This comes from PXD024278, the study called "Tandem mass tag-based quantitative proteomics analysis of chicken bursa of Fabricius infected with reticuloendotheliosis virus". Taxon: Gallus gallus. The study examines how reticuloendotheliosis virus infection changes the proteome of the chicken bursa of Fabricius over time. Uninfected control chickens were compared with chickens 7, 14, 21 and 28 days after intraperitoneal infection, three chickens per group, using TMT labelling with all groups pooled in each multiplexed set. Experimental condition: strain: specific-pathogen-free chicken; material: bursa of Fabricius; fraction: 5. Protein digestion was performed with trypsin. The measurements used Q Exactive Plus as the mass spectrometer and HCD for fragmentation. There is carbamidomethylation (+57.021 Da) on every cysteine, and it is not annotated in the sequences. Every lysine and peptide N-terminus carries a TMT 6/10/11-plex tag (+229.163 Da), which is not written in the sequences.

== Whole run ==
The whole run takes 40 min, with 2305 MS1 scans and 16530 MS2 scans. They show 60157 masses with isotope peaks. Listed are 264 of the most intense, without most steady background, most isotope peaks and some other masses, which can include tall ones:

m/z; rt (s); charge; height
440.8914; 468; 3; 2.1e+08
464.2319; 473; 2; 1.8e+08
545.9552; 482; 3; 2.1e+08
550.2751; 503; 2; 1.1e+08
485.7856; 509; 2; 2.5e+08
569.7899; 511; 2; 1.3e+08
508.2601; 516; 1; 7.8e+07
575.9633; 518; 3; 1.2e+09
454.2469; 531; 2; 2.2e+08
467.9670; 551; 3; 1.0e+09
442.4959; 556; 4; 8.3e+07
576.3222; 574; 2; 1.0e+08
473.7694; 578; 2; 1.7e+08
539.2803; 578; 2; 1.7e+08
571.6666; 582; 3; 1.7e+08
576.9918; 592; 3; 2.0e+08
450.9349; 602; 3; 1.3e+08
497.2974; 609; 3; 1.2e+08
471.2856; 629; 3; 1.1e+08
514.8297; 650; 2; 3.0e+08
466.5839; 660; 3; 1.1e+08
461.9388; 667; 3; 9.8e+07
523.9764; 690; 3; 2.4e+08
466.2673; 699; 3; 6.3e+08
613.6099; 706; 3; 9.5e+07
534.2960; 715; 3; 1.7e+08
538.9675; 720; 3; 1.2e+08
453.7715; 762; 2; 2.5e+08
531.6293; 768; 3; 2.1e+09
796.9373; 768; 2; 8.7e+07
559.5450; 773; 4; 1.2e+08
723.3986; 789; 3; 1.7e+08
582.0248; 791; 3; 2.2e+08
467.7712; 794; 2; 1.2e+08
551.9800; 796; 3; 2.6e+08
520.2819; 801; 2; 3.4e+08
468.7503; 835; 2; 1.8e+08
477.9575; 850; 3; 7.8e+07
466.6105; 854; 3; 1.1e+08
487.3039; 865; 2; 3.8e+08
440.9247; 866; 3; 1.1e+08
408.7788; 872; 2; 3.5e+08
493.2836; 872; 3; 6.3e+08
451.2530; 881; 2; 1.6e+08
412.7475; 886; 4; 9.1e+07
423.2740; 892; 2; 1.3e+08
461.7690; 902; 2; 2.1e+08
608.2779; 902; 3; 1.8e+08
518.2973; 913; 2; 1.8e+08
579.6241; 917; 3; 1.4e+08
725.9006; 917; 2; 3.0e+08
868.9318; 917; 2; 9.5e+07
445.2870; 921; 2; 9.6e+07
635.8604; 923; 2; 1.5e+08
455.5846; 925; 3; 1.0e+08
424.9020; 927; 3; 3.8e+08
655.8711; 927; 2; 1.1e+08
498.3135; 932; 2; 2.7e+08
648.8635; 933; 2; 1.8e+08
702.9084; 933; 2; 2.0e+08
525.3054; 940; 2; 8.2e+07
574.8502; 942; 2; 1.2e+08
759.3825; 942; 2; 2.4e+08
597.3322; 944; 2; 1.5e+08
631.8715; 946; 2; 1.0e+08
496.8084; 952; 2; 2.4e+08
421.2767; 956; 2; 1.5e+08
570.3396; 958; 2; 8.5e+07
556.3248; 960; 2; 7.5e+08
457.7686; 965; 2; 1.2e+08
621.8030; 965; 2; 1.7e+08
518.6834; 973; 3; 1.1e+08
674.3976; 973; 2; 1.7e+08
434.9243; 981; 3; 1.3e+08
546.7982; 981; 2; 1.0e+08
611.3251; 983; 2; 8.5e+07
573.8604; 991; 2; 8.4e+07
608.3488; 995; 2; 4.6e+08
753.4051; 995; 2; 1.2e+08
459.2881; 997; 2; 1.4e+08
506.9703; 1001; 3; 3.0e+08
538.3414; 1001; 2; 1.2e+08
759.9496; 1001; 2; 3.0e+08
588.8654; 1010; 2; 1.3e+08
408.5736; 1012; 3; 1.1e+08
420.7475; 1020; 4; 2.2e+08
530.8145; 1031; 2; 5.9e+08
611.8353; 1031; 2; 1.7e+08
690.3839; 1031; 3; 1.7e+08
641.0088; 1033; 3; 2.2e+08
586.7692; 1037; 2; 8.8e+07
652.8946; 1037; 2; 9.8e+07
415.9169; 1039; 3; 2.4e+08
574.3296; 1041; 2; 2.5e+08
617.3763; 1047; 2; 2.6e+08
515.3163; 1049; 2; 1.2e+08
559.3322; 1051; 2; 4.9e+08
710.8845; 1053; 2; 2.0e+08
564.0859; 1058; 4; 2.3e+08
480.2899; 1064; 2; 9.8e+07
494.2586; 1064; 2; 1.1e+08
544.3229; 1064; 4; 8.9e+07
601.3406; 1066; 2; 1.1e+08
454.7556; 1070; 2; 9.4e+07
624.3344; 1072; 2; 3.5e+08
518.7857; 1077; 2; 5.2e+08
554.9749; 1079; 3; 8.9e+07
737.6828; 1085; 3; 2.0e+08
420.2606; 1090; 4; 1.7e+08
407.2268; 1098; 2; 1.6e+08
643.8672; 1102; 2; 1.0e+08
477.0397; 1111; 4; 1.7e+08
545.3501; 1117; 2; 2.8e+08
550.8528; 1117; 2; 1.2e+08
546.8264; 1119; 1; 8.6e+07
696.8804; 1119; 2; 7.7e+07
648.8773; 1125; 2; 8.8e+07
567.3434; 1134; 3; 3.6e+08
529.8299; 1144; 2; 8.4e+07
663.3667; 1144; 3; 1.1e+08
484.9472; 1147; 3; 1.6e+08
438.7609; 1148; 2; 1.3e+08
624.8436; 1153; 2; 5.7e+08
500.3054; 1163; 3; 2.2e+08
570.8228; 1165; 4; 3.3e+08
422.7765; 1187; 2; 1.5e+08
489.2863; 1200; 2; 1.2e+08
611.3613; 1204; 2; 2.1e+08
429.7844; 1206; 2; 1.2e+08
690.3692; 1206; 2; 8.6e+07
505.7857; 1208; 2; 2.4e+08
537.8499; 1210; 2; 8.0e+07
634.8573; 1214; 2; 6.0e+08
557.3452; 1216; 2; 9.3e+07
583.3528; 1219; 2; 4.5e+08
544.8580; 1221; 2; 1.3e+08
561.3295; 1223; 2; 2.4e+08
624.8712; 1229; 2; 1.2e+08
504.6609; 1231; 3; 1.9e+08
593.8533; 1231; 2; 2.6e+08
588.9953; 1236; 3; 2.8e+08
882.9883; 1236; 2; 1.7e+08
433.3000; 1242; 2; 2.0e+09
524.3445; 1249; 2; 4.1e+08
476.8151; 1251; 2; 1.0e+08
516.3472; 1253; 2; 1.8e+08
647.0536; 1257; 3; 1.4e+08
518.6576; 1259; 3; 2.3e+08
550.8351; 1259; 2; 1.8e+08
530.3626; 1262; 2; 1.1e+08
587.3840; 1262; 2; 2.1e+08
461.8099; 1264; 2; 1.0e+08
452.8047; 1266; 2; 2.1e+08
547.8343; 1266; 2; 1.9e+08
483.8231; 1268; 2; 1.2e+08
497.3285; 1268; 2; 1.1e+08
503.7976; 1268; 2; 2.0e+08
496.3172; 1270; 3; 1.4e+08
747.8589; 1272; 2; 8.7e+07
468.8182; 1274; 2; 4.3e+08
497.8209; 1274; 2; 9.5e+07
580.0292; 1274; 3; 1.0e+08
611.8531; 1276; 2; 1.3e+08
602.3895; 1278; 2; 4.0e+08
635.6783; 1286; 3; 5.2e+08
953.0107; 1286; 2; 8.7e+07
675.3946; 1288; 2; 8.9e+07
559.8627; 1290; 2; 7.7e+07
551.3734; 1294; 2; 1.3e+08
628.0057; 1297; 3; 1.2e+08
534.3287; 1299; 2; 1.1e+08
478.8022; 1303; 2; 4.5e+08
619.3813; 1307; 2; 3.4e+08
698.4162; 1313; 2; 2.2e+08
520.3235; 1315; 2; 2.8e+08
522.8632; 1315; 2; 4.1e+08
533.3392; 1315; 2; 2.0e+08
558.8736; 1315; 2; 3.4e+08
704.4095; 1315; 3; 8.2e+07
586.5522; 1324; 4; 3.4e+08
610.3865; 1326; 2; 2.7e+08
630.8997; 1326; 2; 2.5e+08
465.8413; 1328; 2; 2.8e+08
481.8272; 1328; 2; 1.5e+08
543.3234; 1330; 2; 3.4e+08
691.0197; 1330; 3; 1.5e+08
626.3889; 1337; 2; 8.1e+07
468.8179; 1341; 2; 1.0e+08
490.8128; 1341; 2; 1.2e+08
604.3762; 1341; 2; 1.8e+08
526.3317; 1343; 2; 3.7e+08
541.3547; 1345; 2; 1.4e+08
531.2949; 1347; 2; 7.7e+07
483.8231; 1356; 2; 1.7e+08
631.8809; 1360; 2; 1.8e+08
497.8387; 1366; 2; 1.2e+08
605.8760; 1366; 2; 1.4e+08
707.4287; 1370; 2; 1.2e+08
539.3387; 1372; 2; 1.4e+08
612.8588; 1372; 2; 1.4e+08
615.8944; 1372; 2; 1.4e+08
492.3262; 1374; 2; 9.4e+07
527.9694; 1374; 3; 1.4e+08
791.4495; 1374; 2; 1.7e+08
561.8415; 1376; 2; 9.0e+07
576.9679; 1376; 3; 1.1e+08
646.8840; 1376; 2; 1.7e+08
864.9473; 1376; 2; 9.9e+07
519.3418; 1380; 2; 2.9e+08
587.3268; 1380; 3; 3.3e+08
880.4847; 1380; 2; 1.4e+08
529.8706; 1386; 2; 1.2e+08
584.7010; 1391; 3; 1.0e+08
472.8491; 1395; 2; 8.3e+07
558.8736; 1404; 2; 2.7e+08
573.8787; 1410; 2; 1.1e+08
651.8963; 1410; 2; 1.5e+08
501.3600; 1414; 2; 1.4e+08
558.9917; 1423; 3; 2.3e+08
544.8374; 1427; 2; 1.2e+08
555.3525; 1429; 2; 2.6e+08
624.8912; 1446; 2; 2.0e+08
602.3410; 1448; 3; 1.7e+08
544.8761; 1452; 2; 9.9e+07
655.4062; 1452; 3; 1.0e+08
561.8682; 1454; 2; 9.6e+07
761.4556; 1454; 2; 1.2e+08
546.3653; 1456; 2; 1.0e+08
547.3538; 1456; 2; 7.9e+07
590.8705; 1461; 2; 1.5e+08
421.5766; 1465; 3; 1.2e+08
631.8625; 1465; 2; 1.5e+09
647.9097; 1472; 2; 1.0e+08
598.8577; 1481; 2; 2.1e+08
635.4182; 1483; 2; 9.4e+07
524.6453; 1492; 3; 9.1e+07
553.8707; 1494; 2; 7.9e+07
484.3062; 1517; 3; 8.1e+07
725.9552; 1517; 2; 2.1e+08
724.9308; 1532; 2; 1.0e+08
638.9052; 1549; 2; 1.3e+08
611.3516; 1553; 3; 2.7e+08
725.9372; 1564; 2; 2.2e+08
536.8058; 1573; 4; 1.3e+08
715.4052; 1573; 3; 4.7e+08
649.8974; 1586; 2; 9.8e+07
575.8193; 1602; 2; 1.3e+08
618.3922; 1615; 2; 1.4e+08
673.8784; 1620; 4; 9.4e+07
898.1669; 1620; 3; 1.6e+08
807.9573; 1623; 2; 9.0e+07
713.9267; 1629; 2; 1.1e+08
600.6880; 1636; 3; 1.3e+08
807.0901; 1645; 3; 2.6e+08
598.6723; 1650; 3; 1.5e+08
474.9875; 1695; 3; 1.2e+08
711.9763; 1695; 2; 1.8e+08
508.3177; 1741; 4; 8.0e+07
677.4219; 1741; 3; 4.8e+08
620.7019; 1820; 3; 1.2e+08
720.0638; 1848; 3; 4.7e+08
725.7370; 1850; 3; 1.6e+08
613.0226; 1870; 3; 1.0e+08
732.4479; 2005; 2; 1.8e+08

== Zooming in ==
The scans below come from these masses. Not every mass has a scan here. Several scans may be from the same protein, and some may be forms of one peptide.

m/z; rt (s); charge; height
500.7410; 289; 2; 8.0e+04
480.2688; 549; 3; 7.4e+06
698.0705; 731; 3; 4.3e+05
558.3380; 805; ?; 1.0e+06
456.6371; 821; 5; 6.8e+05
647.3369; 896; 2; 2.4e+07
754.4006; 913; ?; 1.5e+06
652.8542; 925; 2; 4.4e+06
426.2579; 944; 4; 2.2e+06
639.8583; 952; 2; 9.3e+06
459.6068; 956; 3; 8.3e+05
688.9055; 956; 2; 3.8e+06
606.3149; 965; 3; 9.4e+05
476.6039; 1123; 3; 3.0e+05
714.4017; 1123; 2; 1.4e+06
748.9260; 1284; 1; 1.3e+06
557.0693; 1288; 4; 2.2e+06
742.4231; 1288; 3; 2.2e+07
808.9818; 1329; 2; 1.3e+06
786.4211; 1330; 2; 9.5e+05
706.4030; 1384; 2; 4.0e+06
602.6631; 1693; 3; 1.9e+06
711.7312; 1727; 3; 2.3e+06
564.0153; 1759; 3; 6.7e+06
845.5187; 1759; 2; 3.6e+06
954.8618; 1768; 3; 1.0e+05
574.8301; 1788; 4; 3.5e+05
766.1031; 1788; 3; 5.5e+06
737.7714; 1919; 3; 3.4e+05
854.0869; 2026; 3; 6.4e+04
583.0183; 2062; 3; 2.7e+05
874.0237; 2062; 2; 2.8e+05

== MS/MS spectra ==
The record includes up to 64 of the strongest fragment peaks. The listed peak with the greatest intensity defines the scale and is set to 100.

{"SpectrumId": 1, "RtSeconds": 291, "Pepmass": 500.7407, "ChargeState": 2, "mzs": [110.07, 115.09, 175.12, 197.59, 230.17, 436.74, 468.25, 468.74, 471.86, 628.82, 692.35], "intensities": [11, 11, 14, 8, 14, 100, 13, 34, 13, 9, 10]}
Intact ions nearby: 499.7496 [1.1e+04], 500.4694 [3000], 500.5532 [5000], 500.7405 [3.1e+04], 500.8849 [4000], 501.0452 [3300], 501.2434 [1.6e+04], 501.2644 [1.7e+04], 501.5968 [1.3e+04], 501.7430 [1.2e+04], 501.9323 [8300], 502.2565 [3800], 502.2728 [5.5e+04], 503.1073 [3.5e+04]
Top hit: none found

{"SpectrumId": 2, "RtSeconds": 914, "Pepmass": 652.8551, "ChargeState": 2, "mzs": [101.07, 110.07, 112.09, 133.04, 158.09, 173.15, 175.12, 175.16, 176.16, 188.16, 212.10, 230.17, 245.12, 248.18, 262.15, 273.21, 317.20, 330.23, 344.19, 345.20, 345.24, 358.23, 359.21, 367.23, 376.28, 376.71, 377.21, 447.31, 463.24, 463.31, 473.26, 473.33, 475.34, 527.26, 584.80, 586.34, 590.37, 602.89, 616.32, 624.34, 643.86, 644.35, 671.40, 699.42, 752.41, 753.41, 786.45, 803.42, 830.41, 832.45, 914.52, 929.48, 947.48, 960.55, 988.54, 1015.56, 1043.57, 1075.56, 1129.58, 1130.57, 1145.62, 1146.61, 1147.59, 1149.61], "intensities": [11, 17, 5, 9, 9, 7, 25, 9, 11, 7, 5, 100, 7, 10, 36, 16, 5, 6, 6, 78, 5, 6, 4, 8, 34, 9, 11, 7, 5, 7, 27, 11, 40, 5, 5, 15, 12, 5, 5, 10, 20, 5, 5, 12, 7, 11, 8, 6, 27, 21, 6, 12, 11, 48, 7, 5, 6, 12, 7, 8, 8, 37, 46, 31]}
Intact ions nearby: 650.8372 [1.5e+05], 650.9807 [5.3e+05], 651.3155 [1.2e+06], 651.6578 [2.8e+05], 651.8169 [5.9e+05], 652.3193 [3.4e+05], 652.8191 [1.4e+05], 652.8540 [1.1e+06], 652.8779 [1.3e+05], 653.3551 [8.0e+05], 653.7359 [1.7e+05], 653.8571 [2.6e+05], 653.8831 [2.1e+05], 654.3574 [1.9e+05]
Top hit: QDLLSQESR (confidence 0.99)
From: Nuclear receptor corepressor 1 (NCOR1, A0A8V1AKD2)
Matched peaks: immonium Q at 101.07, immonium R-NH3 at 112.09, y1-NH3 at 158.09, y1 at 175.12, tag ion at 230.17, y2-NH3 at 245.12, y2 at 262.15, a1 at 330.23, b1 at 358.23, b2 at 473.26, b3 at 586.34, p-H2O²⁺ at 643.86, b4 at 699.42, b5 at 786.45, y7 at 832.45, b6 at 914.52, y8-H2O at 929.48, y8 at 947.48, a7 at 1015.56, b7 at 1043.57

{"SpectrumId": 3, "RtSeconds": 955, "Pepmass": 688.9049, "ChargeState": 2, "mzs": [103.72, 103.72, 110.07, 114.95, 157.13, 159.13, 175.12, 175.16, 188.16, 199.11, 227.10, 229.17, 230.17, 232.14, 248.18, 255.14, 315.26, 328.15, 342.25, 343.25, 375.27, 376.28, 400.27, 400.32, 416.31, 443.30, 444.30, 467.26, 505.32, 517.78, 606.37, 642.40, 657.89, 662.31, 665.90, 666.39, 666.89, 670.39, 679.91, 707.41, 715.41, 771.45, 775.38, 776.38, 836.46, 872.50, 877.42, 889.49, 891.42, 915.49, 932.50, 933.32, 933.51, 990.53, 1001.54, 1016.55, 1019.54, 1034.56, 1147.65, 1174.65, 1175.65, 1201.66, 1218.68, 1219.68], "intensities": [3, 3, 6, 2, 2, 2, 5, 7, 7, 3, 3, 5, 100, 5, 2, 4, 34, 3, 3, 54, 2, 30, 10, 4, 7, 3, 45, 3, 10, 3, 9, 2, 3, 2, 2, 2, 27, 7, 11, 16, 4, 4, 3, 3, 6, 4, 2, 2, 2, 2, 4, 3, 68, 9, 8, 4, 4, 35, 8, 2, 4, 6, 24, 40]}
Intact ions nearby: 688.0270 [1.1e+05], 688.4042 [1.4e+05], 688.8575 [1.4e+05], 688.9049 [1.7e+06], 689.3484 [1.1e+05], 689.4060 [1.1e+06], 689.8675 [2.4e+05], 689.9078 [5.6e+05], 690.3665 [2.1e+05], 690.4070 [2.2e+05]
Top hit: ITPETTEK (confidence 0.99)
From: Counting factor associated protein D (LOC100857883, A0A8V0YZ64)
Matched peaks: int TP at 199.11, int PE at 227.10, tag ion at 230.17, a1 at 315.26, int TPE at 328.15, b1 at 343.25, y1 at 376.28, a2 at 416.31, b2 at 444.30, y6²⁺ at 467.26, y2 at 505.32, y7²⁺ at 517.78, y3 at 606.37, a4 at 642.40, b4 at 670.39, p-H2O²⁺ at 679.91, y4 at 707.41, b5 at 771.45, y5 at 836.46, b6 at 872.50, y6 at 933.51, b7 at 1001.54, y7-H2O at 1016.55, y7 at 1034.56

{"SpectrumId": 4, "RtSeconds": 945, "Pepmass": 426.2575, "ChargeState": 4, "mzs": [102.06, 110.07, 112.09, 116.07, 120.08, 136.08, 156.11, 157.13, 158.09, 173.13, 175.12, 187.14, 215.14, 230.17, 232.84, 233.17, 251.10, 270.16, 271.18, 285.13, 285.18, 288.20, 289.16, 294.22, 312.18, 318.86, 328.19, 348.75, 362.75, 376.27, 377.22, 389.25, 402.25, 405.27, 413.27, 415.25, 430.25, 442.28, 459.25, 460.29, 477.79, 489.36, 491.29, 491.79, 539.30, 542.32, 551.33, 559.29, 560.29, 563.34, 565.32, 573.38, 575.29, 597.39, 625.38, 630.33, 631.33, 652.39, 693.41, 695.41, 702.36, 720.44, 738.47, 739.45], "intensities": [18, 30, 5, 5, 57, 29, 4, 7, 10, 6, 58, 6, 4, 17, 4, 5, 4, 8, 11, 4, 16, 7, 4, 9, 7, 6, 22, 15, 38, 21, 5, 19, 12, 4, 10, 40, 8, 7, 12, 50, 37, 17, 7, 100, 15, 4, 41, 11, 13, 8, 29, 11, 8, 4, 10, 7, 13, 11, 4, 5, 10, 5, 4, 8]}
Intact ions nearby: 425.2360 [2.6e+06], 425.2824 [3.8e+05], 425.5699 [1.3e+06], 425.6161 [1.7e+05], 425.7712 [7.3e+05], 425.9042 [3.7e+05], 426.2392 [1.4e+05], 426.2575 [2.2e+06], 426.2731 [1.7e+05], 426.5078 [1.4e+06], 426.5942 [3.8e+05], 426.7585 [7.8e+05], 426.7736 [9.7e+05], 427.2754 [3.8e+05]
Top hit: KHEEFIATIR (confidence 0.99)
From: Zinc finger C2HC domain-containing protein 1A (ZC2HC1A, A0A8V0XJ86)
Matched peaks: immonium E at 102.06, immonium H at 110.07, immonium R-NH3 at 112.09, immonium F at 120.08, y1-NH3 at 158.09, y1 at 175.12, int TI-CO at 187.14, int TI at 215.14, tag ion at 230.17, y2-NH3 at 271.18, b3³⁺ at 285.18, y2 at 288.20, b1²⁺ at 294.22, b4³⁺ at 328.19, b2²⁺ at 362.75, b5³⁺ at 377.22, y3 at 389.25, y4-H2O at 442.28, y4 at 460.29, b4²⁺ at 491.79, b5²⁺ at 565.32, y5 at 573.38, y6 at 720.44

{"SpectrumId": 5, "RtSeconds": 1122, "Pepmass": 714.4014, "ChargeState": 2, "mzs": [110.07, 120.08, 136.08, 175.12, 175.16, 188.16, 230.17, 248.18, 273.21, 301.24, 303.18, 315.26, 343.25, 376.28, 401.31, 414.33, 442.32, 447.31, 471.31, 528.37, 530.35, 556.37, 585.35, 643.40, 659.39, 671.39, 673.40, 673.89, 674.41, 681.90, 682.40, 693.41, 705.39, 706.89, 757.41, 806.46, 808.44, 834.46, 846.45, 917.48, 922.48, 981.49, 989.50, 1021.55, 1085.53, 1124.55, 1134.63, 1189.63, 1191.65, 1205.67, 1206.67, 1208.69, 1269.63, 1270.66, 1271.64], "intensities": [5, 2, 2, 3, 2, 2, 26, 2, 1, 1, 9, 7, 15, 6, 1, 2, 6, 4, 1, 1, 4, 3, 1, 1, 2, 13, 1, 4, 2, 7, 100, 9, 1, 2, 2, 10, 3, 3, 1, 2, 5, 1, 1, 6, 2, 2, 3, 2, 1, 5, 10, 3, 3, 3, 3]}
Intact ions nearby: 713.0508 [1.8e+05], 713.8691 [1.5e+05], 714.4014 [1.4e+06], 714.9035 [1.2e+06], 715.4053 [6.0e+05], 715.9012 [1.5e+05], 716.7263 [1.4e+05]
Top hit: LVNDYM[Oxidation]AK (confidence 0.99)
From: S-(hydroxymethyl)glutathione dehydrogenase (RCJMB04_12i19, Q5ZK81)
Matched peaks: immonium Y at 136.08, tag ion at 230.17, a1 at 315.26, b1 at 343.25, y1 at 376.28, a2 at 414.33, b2 at 442.32, y2 at 447.31, a3 at 528.37, y3-CH4SO at 530.35, b3 at 556.37, a4 at 643.40, b4 at 671.39, p-CH4SO²⁺ at 682.40, y4-CH4SO at 693.41, p-H2O²⁺ at 705.39, y4 at 757.41, a5 at 806.46, y5-CH4SO at 808.44, b5 at 834.46, y6-CH4SO at 922.48, b6 at 981.49, y7-CH4SO at 1021.55

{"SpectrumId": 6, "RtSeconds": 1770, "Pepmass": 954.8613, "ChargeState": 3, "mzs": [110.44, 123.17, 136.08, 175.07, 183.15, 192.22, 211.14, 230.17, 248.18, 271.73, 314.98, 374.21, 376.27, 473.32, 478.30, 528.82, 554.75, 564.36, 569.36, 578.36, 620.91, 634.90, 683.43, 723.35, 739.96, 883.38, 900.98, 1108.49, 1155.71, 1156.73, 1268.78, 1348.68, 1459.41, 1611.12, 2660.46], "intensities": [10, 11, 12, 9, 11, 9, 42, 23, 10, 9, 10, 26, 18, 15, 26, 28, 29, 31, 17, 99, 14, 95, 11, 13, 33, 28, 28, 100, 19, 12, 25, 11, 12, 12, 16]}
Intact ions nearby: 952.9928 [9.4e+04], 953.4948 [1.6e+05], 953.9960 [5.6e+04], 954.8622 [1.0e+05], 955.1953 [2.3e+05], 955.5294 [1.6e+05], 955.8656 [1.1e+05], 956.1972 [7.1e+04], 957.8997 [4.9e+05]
Top hit: VKPGDTVIPLYIPQ[Deamidated]CGECK (confidence 0.80)
From: S-(hydroxymethyl)glutathione dehydrogenase (RCJMB04_12i19, Q5ZK81), if the peptide is right
Matched peaks: immonium Y at 136.08, int IP-CO at 183.15, int IP at 211.14, tag ion at 230.17, int PLY at 374.21, y1 at 376.27, b5²⁺ at 478.30, b6²⁺ at 528.82, y7²⁺ at 554.75, b7-H2O²⁺ at 569.36, b7²⁺ at 578.36, b8²⁺ at 634.90, b9²⁺ at 683.43, y7 at 1108.49, b7 at 1155.71, b8 at 1268.78

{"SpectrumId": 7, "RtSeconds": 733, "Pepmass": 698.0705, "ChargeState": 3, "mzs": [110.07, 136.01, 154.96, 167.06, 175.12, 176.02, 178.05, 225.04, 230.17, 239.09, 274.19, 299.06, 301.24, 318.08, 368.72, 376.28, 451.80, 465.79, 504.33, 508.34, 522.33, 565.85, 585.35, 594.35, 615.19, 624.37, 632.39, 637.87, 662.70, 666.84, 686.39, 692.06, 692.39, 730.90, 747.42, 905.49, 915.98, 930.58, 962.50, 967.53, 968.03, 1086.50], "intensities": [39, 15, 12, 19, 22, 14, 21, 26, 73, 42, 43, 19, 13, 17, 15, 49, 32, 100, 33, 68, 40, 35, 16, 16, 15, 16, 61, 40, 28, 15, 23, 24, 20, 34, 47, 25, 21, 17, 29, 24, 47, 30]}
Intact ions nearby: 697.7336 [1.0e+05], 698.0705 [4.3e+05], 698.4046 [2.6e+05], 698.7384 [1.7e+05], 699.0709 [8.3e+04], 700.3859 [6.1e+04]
Top hit: KTAGNISGSADGAQK (confidence 0.99)
From: non-specific serine/threonine protein kinase (TRIO, A0A8V0X8M1)
Matched peaks: tag ion at 230.17, y1 at 376.28, b5²⁺ at 465.79, y2 at 504.33, b6²⁺ at 522.33, b7²⁺ at 565.85, b8-H2O²⁺ at 585.35, b8²⁺ at 594.35, y4 at 632.39, b9²⁺ at 637.87, p-H2O³⁺ at 692.06, p-NH3³⁺ at 692.39, b11²⁺ at 730.90, y5 at 747.42, y7 at 905.49, b5 at 930.58, y8 at 962.50

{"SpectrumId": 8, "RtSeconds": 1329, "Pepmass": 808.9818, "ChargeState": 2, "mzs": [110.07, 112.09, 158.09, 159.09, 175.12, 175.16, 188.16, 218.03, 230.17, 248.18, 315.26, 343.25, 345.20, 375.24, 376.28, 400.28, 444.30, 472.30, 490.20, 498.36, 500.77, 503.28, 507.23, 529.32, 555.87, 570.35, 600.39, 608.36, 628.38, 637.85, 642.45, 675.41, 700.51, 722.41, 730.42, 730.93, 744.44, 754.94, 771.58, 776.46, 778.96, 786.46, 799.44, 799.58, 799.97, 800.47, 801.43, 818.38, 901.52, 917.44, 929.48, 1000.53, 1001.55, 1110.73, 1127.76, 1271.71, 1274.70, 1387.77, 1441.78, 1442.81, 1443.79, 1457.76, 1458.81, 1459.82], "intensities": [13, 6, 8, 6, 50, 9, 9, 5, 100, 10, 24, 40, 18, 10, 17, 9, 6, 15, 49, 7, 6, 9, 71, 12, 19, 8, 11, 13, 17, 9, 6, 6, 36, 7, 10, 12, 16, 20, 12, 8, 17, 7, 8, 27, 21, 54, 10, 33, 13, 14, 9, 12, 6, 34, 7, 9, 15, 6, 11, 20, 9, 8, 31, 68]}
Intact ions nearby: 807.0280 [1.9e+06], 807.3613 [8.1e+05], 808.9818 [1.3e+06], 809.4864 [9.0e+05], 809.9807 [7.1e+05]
Top hit: IKVPVDW[Dioxidation]NR (confidence 0.85)
From: Lymphocyte cytosolic protein 1 (LCP1, A0A8V0XLM7)
Matched peaks: immonium R-NH3 at 112.09, y1-NH3 at 158.09, immonium W at 159.09, y1 at 175.12, tag ion at 230.17, a1 at 315.26, b1 at 343.25, y3-NH3 at 490.20, b5²⁺ at 498.36, y3 at 507.23, b6²⁺ at 555.87, y8²⁺ at 637.85, b2 at 700.51, a3 at 771.58, b3 at 799.58, p-H2O²⁺ at 799.97, p-NH3²⁺ at 800.47, y6 at 818.38, y7 at 917.44, b6 at 1110.73, y8 at 1274.70

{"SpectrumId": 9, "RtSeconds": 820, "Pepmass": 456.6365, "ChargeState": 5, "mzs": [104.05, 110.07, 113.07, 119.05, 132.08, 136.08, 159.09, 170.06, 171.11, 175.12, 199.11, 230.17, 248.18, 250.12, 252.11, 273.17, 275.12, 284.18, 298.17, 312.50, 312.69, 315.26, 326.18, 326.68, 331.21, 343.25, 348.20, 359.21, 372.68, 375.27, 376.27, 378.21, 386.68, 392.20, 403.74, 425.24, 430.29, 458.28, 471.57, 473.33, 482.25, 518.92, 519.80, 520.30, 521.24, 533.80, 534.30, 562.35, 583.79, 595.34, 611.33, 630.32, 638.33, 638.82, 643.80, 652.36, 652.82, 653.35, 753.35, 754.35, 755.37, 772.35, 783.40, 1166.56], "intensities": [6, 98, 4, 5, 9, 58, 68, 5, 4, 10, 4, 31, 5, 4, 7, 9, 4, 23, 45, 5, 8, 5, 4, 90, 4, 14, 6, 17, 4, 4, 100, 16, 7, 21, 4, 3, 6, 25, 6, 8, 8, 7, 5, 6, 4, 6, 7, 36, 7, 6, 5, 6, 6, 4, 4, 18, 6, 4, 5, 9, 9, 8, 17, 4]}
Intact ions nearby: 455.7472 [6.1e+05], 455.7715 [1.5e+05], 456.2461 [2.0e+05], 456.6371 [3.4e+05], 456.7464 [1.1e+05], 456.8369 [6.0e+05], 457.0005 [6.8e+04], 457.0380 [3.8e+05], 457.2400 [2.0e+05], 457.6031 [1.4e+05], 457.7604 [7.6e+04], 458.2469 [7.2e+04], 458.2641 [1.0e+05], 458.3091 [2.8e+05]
Top hit: EVHGMPTANHHNYWK (confidence 0.99)
From: Stromal cell derived factor 2 like 1 (SDF2L1, Q5ZIB0)
Matched peaks: immonium M at 104.05, immonium H at 110.07, immonium Y at 136.08, immonium W at 159.09, int PT-CO at 171.11, int PT at 199.11, tag ion at 230.17, int NH at 252.11, y2-NH3²⁺ at 273.17, int HH at 275.12, b3²⁺ at 298.17, y5³⁺ at 326.18, b4²⁺ at 326.68, a1 at 331.21, b1 at 359.21, y1 at 376.27, b5²⁺ at 392.20, a2 at 430.29, b2 at 458.28, b7-H2O²⁺ at 482.25, b12³⁺ at 518.92, int PTANH at 521.24, y2 at 562.35, b9²⁺ at 583.79, b3 at 595.34, b10-NH3²⁺ at 643.80, b4 at 652.36, b5 at 783.40

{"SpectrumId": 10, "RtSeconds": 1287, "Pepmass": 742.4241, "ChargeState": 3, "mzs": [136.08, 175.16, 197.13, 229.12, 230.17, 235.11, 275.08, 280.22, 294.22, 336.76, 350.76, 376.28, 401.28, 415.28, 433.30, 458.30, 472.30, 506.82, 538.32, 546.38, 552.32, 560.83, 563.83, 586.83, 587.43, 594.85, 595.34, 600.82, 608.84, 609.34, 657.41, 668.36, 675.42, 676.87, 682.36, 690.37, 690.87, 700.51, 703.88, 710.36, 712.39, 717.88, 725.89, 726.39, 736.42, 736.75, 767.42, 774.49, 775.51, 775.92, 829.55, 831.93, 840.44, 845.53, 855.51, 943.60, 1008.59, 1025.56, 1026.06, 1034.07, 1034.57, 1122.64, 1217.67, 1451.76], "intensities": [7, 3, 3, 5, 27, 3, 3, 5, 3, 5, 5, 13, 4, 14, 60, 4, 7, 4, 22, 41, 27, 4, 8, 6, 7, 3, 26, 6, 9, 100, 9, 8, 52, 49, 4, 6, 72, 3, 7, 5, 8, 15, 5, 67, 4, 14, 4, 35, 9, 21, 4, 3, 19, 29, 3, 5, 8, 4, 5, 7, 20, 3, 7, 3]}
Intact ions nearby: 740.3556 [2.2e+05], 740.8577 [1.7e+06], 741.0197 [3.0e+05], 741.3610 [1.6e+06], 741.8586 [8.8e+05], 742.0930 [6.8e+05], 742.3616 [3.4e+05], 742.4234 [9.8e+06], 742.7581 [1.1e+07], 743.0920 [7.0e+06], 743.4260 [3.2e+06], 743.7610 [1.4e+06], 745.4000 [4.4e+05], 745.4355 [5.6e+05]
Top hit: KLENCNYAVELGK (confidence 0.90); KIENCNYAVELGK (confidence 0.10)
From: Lymphocyte cytosolic protein 1 (LCP1, A0A8V0XLM7)
Matched peaks under the best match: immonium Y at 136.08, int VE at 229.12, tag ion at 230.17, int YA at 235.11, int NC at 275.08, b1²⁺ at 294.22, b2²⁺ at 350.76, y1 at 376.28, b3²⁺ at 415.28, y2 at 433.30, b4²⁺ at 472.30, y3 at 546.38, b5²⁺ at 552.32, b1 at 587.43, b6-NH3²⁺ at 600.82, b6²⁺ at 609.34, y4-H2O at 657.41, y4 at 675.42, b7-NH3²⁺ at 682.36, b7²⁺ at 690.87, b2 at 700.51, b8-NH3²⁺ at 717.88, b8²⁺ at 726.39, p-H2O³⁺ at 736.42, p-NH3³⁺ at 736.75, b9-NH3²⁺ at 767.42, y5 at 774.49, b9²⁺ at 775.92, b3 at 829.55, b10-NH3²⁺ at 831.93, b10²⁺ at 840.44, y6 at 845.53, b4 at 943.60, y7 at 1008.59, y8 at 1122.64, b6 at 1217.67

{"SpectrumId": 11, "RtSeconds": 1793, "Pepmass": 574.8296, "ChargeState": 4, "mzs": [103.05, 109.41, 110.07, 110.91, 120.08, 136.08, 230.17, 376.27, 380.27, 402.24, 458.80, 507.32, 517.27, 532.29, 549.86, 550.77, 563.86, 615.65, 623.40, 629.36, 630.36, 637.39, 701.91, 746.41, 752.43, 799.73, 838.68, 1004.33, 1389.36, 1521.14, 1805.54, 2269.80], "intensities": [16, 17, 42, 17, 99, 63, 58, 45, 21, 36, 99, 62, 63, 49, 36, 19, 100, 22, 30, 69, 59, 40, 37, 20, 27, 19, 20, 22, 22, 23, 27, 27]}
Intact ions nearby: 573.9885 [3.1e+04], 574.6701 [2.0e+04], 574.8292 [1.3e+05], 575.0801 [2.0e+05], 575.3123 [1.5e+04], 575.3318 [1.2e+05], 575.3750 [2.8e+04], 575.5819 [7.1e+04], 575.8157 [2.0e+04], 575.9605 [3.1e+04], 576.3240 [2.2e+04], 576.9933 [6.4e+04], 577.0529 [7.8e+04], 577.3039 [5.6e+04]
Top hit: KSLEPLFETYIN[Deamidated]NLR (confidence 0.90)
From: Type II alpha-keratin IIA (KRT5, Q6PVZ5)
Matched peaks: immonium F at 120.08, immonium Y at 136.08, tag ion at 230.17, y3 at 402.24, b4²⁺ at 458.80, b5²⁺ at 507.32, y4 at 517.27, b6²⁺ at 563.86, y5 at 630.36, b7²⁺ at 637.39, b8²⁺ at 701.91, b9²⁺ at 752.43

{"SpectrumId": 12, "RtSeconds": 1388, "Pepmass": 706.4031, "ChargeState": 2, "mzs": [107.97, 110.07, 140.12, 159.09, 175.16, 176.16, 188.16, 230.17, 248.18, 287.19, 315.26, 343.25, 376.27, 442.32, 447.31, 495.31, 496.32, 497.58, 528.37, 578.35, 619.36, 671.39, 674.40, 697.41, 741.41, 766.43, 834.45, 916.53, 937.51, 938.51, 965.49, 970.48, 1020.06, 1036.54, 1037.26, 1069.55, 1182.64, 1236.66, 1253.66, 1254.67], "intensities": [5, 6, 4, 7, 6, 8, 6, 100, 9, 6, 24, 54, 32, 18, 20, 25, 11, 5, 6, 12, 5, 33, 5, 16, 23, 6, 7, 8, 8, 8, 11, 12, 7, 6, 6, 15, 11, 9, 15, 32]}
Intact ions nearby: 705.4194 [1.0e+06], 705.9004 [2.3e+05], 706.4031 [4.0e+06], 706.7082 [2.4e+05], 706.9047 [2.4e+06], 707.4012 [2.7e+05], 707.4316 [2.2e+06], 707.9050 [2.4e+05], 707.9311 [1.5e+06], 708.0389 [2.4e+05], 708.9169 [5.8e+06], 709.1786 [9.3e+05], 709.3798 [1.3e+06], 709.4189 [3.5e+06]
Compared with scan 5, the neutral mass is about 16.00 Da lighter. Shared peaks include scan 5's b1, b2, b4, b5, y1 and y2. Moved by the same mass: scan 5's b6 to 965.49, y4 to 741.41.
Top hit: LVNDYMAK (confidence 0.99)
From: S-(hydroxymethyl)glutathione dehydrogenase (RCJMB04_12i19, Q5ZK81)
Matched peaks: tag ion at 230.17, a1 at 315.26, b1 at 343.25, y1 at 376.27, b2 at 442.32, y2 at 447.31, a3 at 528.37, y3 at 578.35, b4 at 671.39, y4 at 741.41, b5 at 834.45, b6 at 965.49, y6 at 970.48, y7 at 1069.55

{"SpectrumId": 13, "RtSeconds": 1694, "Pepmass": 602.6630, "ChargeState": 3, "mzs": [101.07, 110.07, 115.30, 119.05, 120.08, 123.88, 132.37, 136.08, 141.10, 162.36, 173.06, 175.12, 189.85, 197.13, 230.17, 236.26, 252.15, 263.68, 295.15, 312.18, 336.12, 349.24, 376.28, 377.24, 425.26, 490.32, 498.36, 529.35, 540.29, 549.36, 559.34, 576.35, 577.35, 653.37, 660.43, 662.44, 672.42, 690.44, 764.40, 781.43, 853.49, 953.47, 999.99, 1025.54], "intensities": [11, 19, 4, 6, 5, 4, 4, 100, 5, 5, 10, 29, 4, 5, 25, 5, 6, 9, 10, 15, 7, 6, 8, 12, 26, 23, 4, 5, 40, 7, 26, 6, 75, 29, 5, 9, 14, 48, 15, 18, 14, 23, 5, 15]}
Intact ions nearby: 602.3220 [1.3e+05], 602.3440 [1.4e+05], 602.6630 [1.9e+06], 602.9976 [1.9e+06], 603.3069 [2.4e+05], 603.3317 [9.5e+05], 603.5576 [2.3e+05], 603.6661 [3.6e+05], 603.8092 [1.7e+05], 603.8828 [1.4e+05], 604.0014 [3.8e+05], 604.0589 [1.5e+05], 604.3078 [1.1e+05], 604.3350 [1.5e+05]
Top hit: FLSLYGDQIDIHR (confidence 0.99)
From: Isochorismatase domain-containing protein 1 (ISOC1, A0A8V0XYT2)
Matched peaks: immonium Q at 101.07, immonium H at 110.07, immonium F at 120.08, immonium Y at 136.08, int GD at 173.06, y1 at 175.12, tag ion at 230.17, y2-NH3 at 295.15, y2 at 312.18, int YGD at 336.12, a1 at 349.24, b1 at 377.24, y3 at 425.26, b2 at 490.32, y4 at 540.29, a3 at 549.36, b3-H2O at 559.34, b3 at 577.35, y5 at 653.37, a4 at 662.44, b4-H2O at 672.42, b4 at 690.44, y6-NH3 at 764.40, y6 at 781.43, b5 at 853.49, y8 at 953.47, b7 at 1025.54

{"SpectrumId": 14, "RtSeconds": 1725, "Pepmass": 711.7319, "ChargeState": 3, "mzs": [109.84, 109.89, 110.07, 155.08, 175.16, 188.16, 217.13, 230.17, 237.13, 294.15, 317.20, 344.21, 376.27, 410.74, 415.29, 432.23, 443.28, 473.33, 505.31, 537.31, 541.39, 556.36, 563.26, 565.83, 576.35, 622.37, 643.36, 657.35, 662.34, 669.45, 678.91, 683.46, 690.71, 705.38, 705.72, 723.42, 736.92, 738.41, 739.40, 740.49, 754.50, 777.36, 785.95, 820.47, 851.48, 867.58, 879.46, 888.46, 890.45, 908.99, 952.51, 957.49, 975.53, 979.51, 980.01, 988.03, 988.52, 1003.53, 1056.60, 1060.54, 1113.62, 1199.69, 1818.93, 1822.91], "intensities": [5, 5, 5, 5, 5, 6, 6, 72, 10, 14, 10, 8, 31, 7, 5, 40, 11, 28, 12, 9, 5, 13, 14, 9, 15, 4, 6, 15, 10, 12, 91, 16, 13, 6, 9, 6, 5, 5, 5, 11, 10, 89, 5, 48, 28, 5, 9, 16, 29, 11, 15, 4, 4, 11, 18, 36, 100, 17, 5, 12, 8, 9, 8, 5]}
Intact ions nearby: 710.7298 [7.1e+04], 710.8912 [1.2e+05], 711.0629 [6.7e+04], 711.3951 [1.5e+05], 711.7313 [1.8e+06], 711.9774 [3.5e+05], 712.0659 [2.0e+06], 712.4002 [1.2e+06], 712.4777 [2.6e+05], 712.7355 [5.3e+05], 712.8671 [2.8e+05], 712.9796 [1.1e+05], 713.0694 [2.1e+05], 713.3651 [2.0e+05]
Top hit: SDMVDLLGPRPFAEK (confidence 0.99)
From: AFG3 like matrix AAA peptidase subunit 2 (AFG3L2, A0A8V0X9X4)
Matched peaks: int GP at 155.08, tag ion at 230.17, b1 at 317.20, y1 at 376.27, y5²⁺ at 410.74, b2 at 432.23, y2 at 505.31, y7²⁺ at 537.31, b3 at 563.26, y8²⁺ at 565.83, y3 at 576.35, y9²⁺ at 622.37, b10²⁺ at 657.35, b4 at 662.34, y10²⁺ at 678.91, p-H2O³⁺ at 705.72, y4 at 723.42, b5 at 777.36, y12²⁺ at 785.95, y5 at 820.47, y13²⁺ at 851.48, b14²⁺ at 879.46, b6 at 890.45, y14²⁺ at 908.99, b7 at 1003.53, y7-NH3 at 1056.60, b8 at 1060.54, y8-NH3 at 1113.62
Likely co-fragmented peptide: NVIIAPLPK (2+), giving b2 at 443.28, y2 at 473.33, b3 at 556.36, b4 at 669.45, y4 at 683.46, b5 at 740.49, y5 at 754.50, y6 at 867.58

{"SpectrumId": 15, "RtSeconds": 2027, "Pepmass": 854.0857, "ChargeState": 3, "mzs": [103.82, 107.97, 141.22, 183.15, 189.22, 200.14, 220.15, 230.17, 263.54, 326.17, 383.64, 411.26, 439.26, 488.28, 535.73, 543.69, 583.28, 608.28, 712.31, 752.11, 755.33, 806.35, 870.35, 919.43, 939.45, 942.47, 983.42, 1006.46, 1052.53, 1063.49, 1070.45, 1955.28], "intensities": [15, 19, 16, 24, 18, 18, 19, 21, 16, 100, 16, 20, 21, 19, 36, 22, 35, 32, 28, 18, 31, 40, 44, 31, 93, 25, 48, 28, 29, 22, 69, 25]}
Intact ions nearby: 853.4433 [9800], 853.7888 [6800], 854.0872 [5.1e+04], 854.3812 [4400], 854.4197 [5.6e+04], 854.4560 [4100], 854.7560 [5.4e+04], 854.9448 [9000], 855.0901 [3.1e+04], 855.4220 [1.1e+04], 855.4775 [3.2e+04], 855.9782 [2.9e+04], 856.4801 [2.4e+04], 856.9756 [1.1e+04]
Top hit: SSM[Oxidation]GM[Oxidation]DISPIDLINIESFSSR (confidence 0.90)
From: Nucleolar protein 56 (RCJMB04_2i9, Q5ZMD0)
Matched peaks: tag ion at 230.17, int PID at 326.17, int ISPI at 411.26, y5 at 583.28, b4 at 608.28, y6 at 712.31, b5 at 755.33, b6-CH4SO at 806.35, b6 at 870.35, b7-CH4SO at 919.43, y8 at 939.45, b7 at 983.42, b8-CH4SO at 1006.46, y9 at 1052.53, b8 at 1070.45

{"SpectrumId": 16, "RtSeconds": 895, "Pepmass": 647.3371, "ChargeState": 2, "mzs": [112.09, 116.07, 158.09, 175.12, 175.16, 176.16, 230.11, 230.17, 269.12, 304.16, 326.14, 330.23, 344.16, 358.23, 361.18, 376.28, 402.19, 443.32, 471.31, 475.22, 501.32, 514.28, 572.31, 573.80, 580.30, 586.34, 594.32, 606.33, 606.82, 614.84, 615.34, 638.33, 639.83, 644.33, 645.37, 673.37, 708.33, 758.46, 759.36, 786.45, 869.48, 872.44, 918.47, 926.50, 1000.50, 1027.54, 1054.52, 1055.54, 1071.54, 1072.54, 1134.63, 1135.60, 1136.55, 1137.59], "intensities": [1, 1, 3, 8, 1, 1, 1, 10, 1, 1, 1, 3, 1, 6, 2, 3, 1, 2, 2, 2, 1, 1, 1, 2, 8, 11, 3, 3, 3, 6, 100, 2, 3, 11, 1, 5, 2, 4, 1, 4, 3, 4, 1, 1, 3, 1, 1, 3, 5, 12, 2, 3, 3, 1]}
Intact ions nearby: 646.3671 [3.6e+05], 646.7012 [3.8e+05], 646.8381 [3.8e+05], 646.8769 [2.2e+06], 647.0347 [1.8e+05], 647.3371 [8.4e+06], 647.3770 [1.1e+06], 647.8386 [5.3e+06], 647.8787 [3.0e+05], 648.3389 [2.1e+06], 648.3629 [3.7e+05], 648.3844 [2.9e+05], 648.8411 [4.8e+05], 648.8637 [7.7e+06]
Top hit: QLDSLM[Oxidation]GER (confidence 0.99)
From: Type II alpha-keratin IIA (KRT5, Q6PVZ5)
Matched peaks: immonium R-NH3 at 112.09, y1-NH3 at 158.09, y1 at 175.12, tag ion at 230.17, y2 at 304.16, a1 at 330.23, y3-NH3 at 344.16, b1 at 358.23, y3 at 361.18, a2 at 443.32, b2 at 471.31, b3 at 586.34, p-CH4SO²⁺ at 615.34, p-H2O²⁺ at 638.33, y6-CH4SO at 644.33, a4 at 645.37, b4 at 673.37, y6 at 708.33, a5 at 758.46, y7-CH4SO at 759.36, b5 at 786.45, y8-CH4SO at 872.44

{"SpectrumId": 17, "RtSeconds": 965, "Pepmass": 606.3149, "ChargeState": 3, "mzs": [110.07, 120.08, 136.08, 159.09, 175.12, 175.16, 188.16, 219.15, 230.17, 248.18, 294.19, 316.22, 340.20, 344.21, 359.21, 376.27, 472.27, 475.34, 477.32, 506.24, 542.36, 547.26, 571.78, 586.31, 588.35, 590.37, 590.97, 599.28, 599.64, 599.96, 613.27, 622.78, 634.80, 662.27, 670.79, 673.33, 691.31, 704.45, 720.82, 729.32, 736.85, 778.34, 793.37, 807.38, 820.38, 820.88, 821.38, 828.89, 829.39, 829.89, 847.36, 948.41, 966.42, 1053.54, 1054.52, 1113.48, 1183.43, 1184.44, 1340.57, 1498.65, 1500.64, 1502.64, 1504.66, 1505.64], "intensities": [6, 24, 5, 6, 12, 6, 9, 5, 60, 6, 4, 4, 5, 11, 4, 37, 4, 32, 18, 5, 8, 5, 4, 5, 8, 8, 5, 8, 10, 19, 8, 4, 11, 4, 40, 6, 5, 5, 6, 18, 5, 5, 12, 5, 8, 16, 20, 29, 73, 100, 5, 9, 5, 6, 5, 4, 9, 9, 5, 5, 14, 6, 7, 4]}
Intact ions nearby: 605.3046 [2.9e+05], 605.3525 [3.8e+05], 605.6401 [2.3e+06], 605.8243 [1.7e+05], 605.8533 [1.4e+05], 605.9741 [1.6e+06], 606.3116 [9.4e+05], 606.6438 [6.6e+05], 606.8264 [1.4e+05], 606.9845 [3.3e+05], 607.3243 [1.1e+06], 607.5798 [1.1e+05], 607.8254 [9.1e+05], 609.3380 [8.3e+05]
Top hit: SDN[Deamidated]GSSSTFVQTK (confidence 0.95)
From: Smoothelin (SMTN, A0A8V0ZU10)
Matched peaks: immonium F at 120.08, tag ion at 230.17, y3-H2O²⁺ at 294.19, y4-NH3²⁺ at 344.21, y1 at 376.27, y2 at 477.32, b3 at 547.26, y3-NH3 at 588.35, b5 at 691.31, y4 at 704.45, b6 at 778.34, b7-H2O at 847.36, b8-H2O at 948.41, b8 at 966.42, b9 at 1113.48

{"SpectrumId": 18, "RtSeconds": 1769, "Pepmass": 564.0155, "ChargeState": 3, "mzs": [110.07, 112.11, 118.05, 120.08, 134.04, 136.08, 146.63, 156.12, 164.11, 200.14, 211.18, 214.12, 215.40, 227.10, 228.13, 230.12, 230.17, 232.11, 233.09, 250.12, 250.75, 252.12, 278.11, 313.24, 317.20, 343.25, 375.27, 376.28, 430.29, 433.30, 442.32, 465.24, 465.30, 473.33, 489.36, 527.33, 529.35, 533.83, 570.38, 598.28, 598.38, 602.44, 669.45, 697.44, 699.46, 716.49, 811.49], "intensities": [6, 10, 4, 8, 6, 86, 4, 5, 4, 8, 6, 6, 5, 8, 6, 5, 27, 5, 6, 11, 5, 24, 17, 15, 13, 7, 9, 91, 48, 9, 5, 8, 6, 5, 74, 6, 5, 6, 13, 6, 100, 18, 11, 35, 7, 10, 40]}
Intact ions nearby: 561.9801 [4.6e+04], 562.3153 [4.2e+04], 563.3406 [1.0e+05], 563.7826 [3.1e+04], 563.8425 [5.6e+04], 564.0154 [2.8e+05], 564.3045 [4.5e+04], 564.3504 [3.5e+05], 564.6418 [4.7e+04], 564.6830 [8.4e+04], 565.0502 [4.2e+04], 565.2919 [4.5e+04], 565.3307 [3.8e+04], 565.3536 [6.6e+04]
Top hit: SLPAVNYNLLK (confidence 0.99)
From: Rho GTPase-activating protein 24 (ARHGAP24, A0A8V0XM50)
Matched peaks: immonium Y at 136.08, int NL-CO at 200.14, int VN at 214.12, int NL at 228.13, tag ion at 230.17, int NY-CO at 250.12, int NY at 278.11, b1 at 317.20, y1 at 376.28, b2 at 430.29, y2 at 489.36, b3 at 527.33, a4 at 570.38, b4 at 598.38, y3 at 602.44, a5 at 669.45, b5 at 697.44, y4-NH3 at 699.46, y4 at 716.49, b6 at 811.49

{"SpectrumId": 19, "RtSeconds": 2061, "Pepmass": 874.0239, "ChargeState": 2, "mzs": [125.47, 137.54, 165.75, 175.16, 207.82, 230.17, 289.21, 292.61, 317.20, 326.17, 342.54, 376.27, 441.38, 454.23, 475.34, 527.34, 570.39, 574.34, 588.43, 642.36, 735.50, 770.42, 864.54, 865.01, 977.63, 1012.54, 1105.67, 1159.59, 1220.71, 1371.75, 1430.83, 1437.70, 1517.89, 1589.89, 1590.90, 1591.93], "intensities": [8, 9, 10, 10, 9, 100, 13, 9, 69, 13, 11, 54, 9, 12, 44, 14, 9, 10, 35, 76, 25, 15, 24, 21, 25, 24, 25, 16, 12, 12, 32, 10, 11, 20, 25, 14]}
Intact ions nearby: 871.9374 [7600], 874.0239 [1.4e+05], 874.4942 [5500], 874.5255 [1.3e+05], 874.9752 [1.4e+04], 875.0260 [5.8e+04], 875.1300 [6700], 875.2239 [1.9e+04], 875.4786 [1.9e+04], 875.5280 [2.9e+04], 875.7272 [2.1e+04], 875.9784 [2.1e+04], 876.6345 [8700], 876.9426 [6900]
Top hit: SPLDQLEFIVK (confidence 0.99)
From: Origin recognition complex subunit 2 (RCJMB04_17f11, Q5ZJL2)
Matched peaks: tag ion at 230.17, a1 at 289.21, b1 at 317.20, int PLD at 326.17, y1 at 376.27, int PLDQ at 454.23, y2 at 475.34, b3 at 527.34, y3 at 588.43, b4 at 642.36, y4 at 735.50, b5 at 770.42, y5 at 864.54, p-H2O²⁺ at 865.01, y6 at 977.63, b7 at 1012.54, y7 at 1105.67, y8 at 1220.71, b10 at 1371.75, y10 at 1430.83

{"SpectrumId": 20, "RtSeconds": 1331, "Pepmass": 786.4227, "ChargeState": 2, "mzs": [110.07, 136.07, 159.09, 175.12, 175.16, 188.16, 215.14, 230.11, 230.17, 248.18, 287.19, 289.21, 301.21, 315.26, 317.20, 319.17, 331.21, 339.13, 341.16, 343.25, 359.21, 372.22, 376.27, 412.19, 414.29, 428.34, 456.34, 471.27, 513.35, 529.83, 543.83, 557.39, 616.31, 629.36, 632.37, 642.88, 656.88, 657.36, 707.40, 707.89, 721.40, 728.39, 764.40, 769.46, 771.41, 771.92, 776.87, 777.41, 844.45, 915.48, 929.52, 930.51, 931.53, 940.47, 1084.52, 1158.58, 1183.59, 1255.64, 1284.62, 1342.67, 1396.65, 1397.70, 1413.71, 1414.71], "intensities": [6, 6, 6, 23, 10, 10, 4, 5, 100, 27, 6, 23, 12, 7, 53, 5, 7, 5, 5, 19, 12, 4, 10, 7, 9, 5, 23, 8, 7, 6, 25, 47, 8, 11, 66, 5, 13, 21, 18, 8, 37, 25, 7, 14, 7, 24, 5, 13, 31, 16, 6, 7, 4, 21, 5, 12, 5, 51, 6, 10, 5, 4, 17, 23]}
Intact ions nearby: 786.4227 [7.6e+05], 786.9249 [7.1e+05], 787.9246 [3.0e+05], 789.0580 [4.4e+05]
Top hit: SPGWAPN[Deamidated]GSVTLR (confidence 0.99)
From: Rho GTPase-activating protein 24 (ARHGAP24, A0A8V0XM50)
Matched peaks: immonium W at 159.09, y1 at 175.12, tag ion at 230.17, a1 at 289.21, b1 at 317.20, int PGW at 341.16, y3-NH3 at 372.22, b3 at 471.27, a4 at 629.36, y6 at 632.37, b4 at 657.36, b5 at 728.39, p-H2O²⁺ at 777.41, y8 at 844.45, y9 at 915.48, b7 at 940.47, b9 at 1084.52, y11 at 1158.58, b10 at 1183.59, y12 at 1255.64

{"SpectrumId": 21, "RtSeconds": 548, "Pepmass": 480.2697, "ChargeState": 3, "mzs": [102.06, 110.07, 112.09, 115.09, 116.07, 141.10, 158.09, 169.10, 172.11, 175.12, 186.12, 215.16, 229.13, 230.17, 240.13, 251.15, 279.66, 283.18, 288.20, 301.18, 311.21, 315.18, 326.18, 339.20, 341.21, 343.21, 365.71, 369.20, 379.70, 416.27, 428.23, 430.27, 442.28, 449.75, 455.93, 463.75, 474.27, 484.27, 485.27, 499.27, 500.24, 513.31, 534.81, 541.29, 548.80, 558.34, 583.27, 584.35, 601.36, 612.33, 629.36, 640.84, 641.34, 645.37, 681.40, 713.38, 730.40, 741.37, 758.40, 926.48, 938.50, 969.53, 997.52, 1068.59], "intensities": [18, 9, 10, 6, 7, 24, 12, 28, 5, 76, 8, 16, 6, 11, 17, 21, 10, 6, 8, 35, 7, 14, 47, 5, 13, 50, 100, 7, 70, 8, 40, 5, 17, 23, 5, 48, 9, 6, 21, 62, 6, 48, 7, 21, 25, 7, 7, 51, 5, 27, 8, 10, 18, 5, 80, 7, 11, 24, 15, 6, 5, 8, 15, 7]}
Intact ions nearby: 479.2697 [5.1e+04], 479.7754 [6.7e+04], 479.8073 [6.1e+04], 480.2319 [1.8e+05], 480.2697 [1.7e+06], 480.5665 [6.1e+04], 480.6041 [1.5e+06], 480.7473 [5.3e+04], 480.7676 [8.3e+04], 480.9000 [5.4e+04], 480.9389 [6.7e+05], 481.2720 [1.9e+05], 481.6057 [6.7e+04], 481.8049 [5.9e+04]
Top hit: RDGAEPAAVPAR (confidence 0.99)
From: Smoothelin (SMTN, A0A8V0ZU10)
Matched peaks: immonium E at 102.06, immonium R-NH3 at 112.09, int PA-CO at 141.10, y1-NH3 at 158.09, int PA at 169.10, y3²⁺ at 172.11, y1 at 175.12, y2-NH3 at 229.13, tag ion at 230.17, int PAA at 240.13, b2²⁺ at 251.15, b3²⁺ at 279.66, b4²⁺ at 315.18, y3-NH3 at 326.18, int PAAV at 339.20, y7²⁺ at 341.21, y3 at 343.21, b5²⁺ at 379.70, b6²⁺ at 428.23, y4 at 442.28, b7²⁺ at 463.75, p-H2O³⁺ at 474.27, b2-NH3 at 484.27, b8²⁺ at 499.27, y5 at 513.31, b3-NH3 at 541.29, b9²⁺ at 548.80, y6 at 584.35, a4 at 601.36, b4-NH3 at 612.33, b4 at 629.36, y7 at 681.40, a5 at 730.40, b5-NH3 at 741.37, b5 at 758.40, b7 at 926.48, y10 at 938.50, a8 at 969.53, b8 at 997.52

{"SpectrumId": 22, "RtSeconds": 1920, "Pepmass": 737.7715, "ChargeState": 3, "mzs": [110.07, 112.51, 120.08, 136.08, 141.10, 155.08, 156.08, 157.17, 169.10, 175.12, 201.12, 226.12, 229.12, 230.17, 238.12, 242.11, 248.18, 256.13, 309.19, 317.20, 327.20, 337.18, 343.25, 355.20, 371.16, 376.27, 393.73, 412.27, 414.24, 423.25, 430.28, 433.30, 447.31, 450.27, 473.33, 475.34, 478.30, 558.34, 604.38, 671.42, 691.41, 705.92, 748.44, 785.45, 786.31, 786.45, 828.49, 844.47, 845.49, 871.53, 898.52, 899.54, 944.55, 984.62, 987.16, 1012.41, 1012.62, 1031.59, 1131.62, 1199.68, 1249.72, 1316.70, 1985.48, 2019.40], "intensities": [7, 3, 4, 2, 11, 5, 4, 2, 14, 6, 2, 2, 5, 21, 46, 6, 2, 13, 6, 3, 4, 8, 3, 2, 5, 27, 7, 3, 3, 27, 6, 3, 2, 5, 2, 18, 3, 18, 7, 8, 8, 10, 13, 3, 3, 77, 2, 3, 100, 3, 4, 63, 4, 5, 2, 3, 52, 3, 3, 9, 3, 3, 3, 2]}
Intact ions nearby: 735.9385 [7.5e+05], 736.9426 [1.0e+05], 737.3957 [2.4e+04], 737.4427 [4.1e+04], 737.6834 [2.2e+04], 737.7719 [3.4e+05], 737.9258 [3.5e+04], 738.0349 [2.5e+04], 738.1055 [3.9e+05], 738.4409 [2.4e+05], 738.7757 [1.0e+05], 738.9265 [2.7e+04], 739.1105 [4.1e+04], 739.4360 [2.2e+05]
Top hit: SLQLDIIPASVPGSEVK (confidence 0.99)
From: non-specific serine/threonine protein kinase (TRIO, A0A8V0X8M1)
Matched peaks: int PA-CO at 141.10, int PG at 155.08, int PA at 169.10, int LD-CO at 201.12, int LD at 229.12, tag ion at 230.17, int PAS-H2O at 238.12, int PGS at 242.11, int PAS at 256.13, b1 at 317.20, int PASV at 355.20, int PGSE at 371.16, y1 at 376.27, b2-H2O at 412.27, y6-H2O²⁺ at 414.24, y6²⁺ at 423.25, b2 at 430.28, y2 at 475.34, b3 at 558.34, y3 at 604.38, b4 at 671.42, y4 at 691.41, y5 at 748.44, b5 at 786.45, y6 at 845.49, b6 at 899.54, y7 at 944.55, b7 at 1012.62, y8 at 1031.59, y10 at 1199.68, b10-H2O at 1249.72

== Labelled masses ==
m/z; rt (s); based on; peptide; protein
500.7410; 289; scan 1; unknown; -
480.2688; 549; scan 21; RDGAEPAAVPAR; SMTN
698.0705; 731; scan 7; KTAGNISGSADGAQK; TRIO
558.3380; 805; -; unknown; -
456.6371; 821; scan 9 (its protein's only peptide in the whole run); EVHGMPTANHHNYWK; SDF2L1 (rests on one peptide)
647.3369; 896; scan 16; QLDSLM[Oxidation]GER; KRT5
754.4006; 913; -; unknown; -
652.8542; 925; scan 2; QDLLSQESR; NCOR1
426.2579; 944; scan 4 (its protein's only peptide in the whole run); KHEEFIATIR; ZC2HC1A (rests on one peptide)
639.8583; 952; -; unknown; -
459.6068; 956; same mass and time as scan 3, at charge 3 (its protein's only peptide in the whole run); ITPETTEK; Counting factor associated protein D (A0A8V0YZ64) (rests on one peptide)
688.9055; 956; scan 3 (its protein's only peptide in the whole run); ITPETTEK; Counting factor associated protein D (A0A8V0YZ64) (rests on one peptide)
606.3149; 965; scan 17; SDN[Deamidated]GSSSTFVQTK; SMTN
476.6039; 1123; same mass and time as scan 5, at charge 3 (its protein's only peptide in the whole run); LVNDYM[Oxidation]AK; S-(hydroxymethyl)glutathione dehydrogenase (Q5ZK81) (rests on one peptide)
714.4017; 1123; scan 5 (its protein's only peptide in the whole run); LVNDYM[Oxidation]AK; S-(hydroxymethyl)glutathione dehydrogenase (Q5ZK81) (rests on one peptide)
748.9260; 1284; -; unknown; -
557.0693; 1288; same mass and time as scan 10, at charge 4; KLENCNYAVELGK; LCP1
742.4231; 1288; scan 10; KLENCNYAVELGK; LCP1
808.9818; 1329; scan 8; IKVPVDW[Dioxidation]NR; LCP1
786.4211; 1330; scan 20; SPGWAPN[Deamidated]GSVTLR; ARHGAP24
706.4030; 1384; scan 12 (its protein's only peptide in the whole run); LVNDYMAK; S-(hydroxymethyl)glutathione dehydrogenase (Q5ZK81) (rests on one peptide)
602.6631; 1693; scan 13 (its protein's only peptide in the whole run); FLSLYGDQIDIHR; ISOC1 (rests on one peptide)
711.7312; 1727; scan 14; SDMVDLLGPRPFAEK; AFG3L2
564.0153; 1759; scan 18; SLPAVNYNLLK; ARHGAP24
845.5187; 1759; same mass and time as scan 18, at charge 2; SLPAVNYNLLK; ARHGAP24
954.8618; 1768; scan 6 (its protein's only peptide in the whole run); VKPGDTVIPLYIPQ[Deamidated]CGECK (uncertain); S-(hydroxymethyl)glutathione dehydrogenase (Q5ZK81), if the peptide is right (rests on one peptide)
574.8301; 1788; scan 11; KSLEPLFETYIN[Deamidated]NLR; KRT5
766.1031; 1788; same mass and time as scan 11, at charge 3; KSLEPLFETYIN[Deamidated]NLR; KRT5
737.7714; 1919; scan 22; SLQLDIIPASVPGSEVK; TRIO
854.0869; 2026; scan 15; SSM[Oxidation]GM[Oxidation]DISPIDLINIESFSSR; Nucleolar protein 56 (Q5ZMD0)
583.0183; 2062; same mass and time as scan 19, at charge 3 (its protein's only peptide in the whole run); SPLDQLEFIVK; Origin recognition complex subunit 2 (Q5ZJL2) (rests on one peptide)
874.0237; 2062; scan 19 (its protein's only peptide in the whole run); SPLDQLEFIVK; Origin recognition complex subunit 2 (Q5ZJL2) (rests on one peptide)

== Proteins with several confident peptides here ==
- Scans 7 and 22: 2 peptides of non-specific serine/threonine protein kinase (TRIO, A0A8V0X8M1). These scans cover residues 1266-1282 and 2411-2425 of its 3096 residues.
- Scans 8 and 10: 2 peptides of Lymphocyte cytosolic protein 1 (LCP1, A0A8V0XLM7). These scans cover residues 469-477 and 492-504 of its 663 residues.
- Scans 11 and 16: 2 peptides of Type II alpha-keratin IIA (KRT5, Q6PVZ5). These scans cover residues 219-233 and 235-243 of its 599 residues.
- Scans 17 and 21: 2 peptides of Smoothelin (SMTN, A0A8V0ZU10). These scans cover residues 141-152 and 726-738 of its 946 residues.
- Scans 18 and 20: 2 peptides of Rho GTPase-activating protein 24 (ARHGAP24, A0A8V0XM50). These scans cover residues 345-355 and 588-600 of its 836 residues.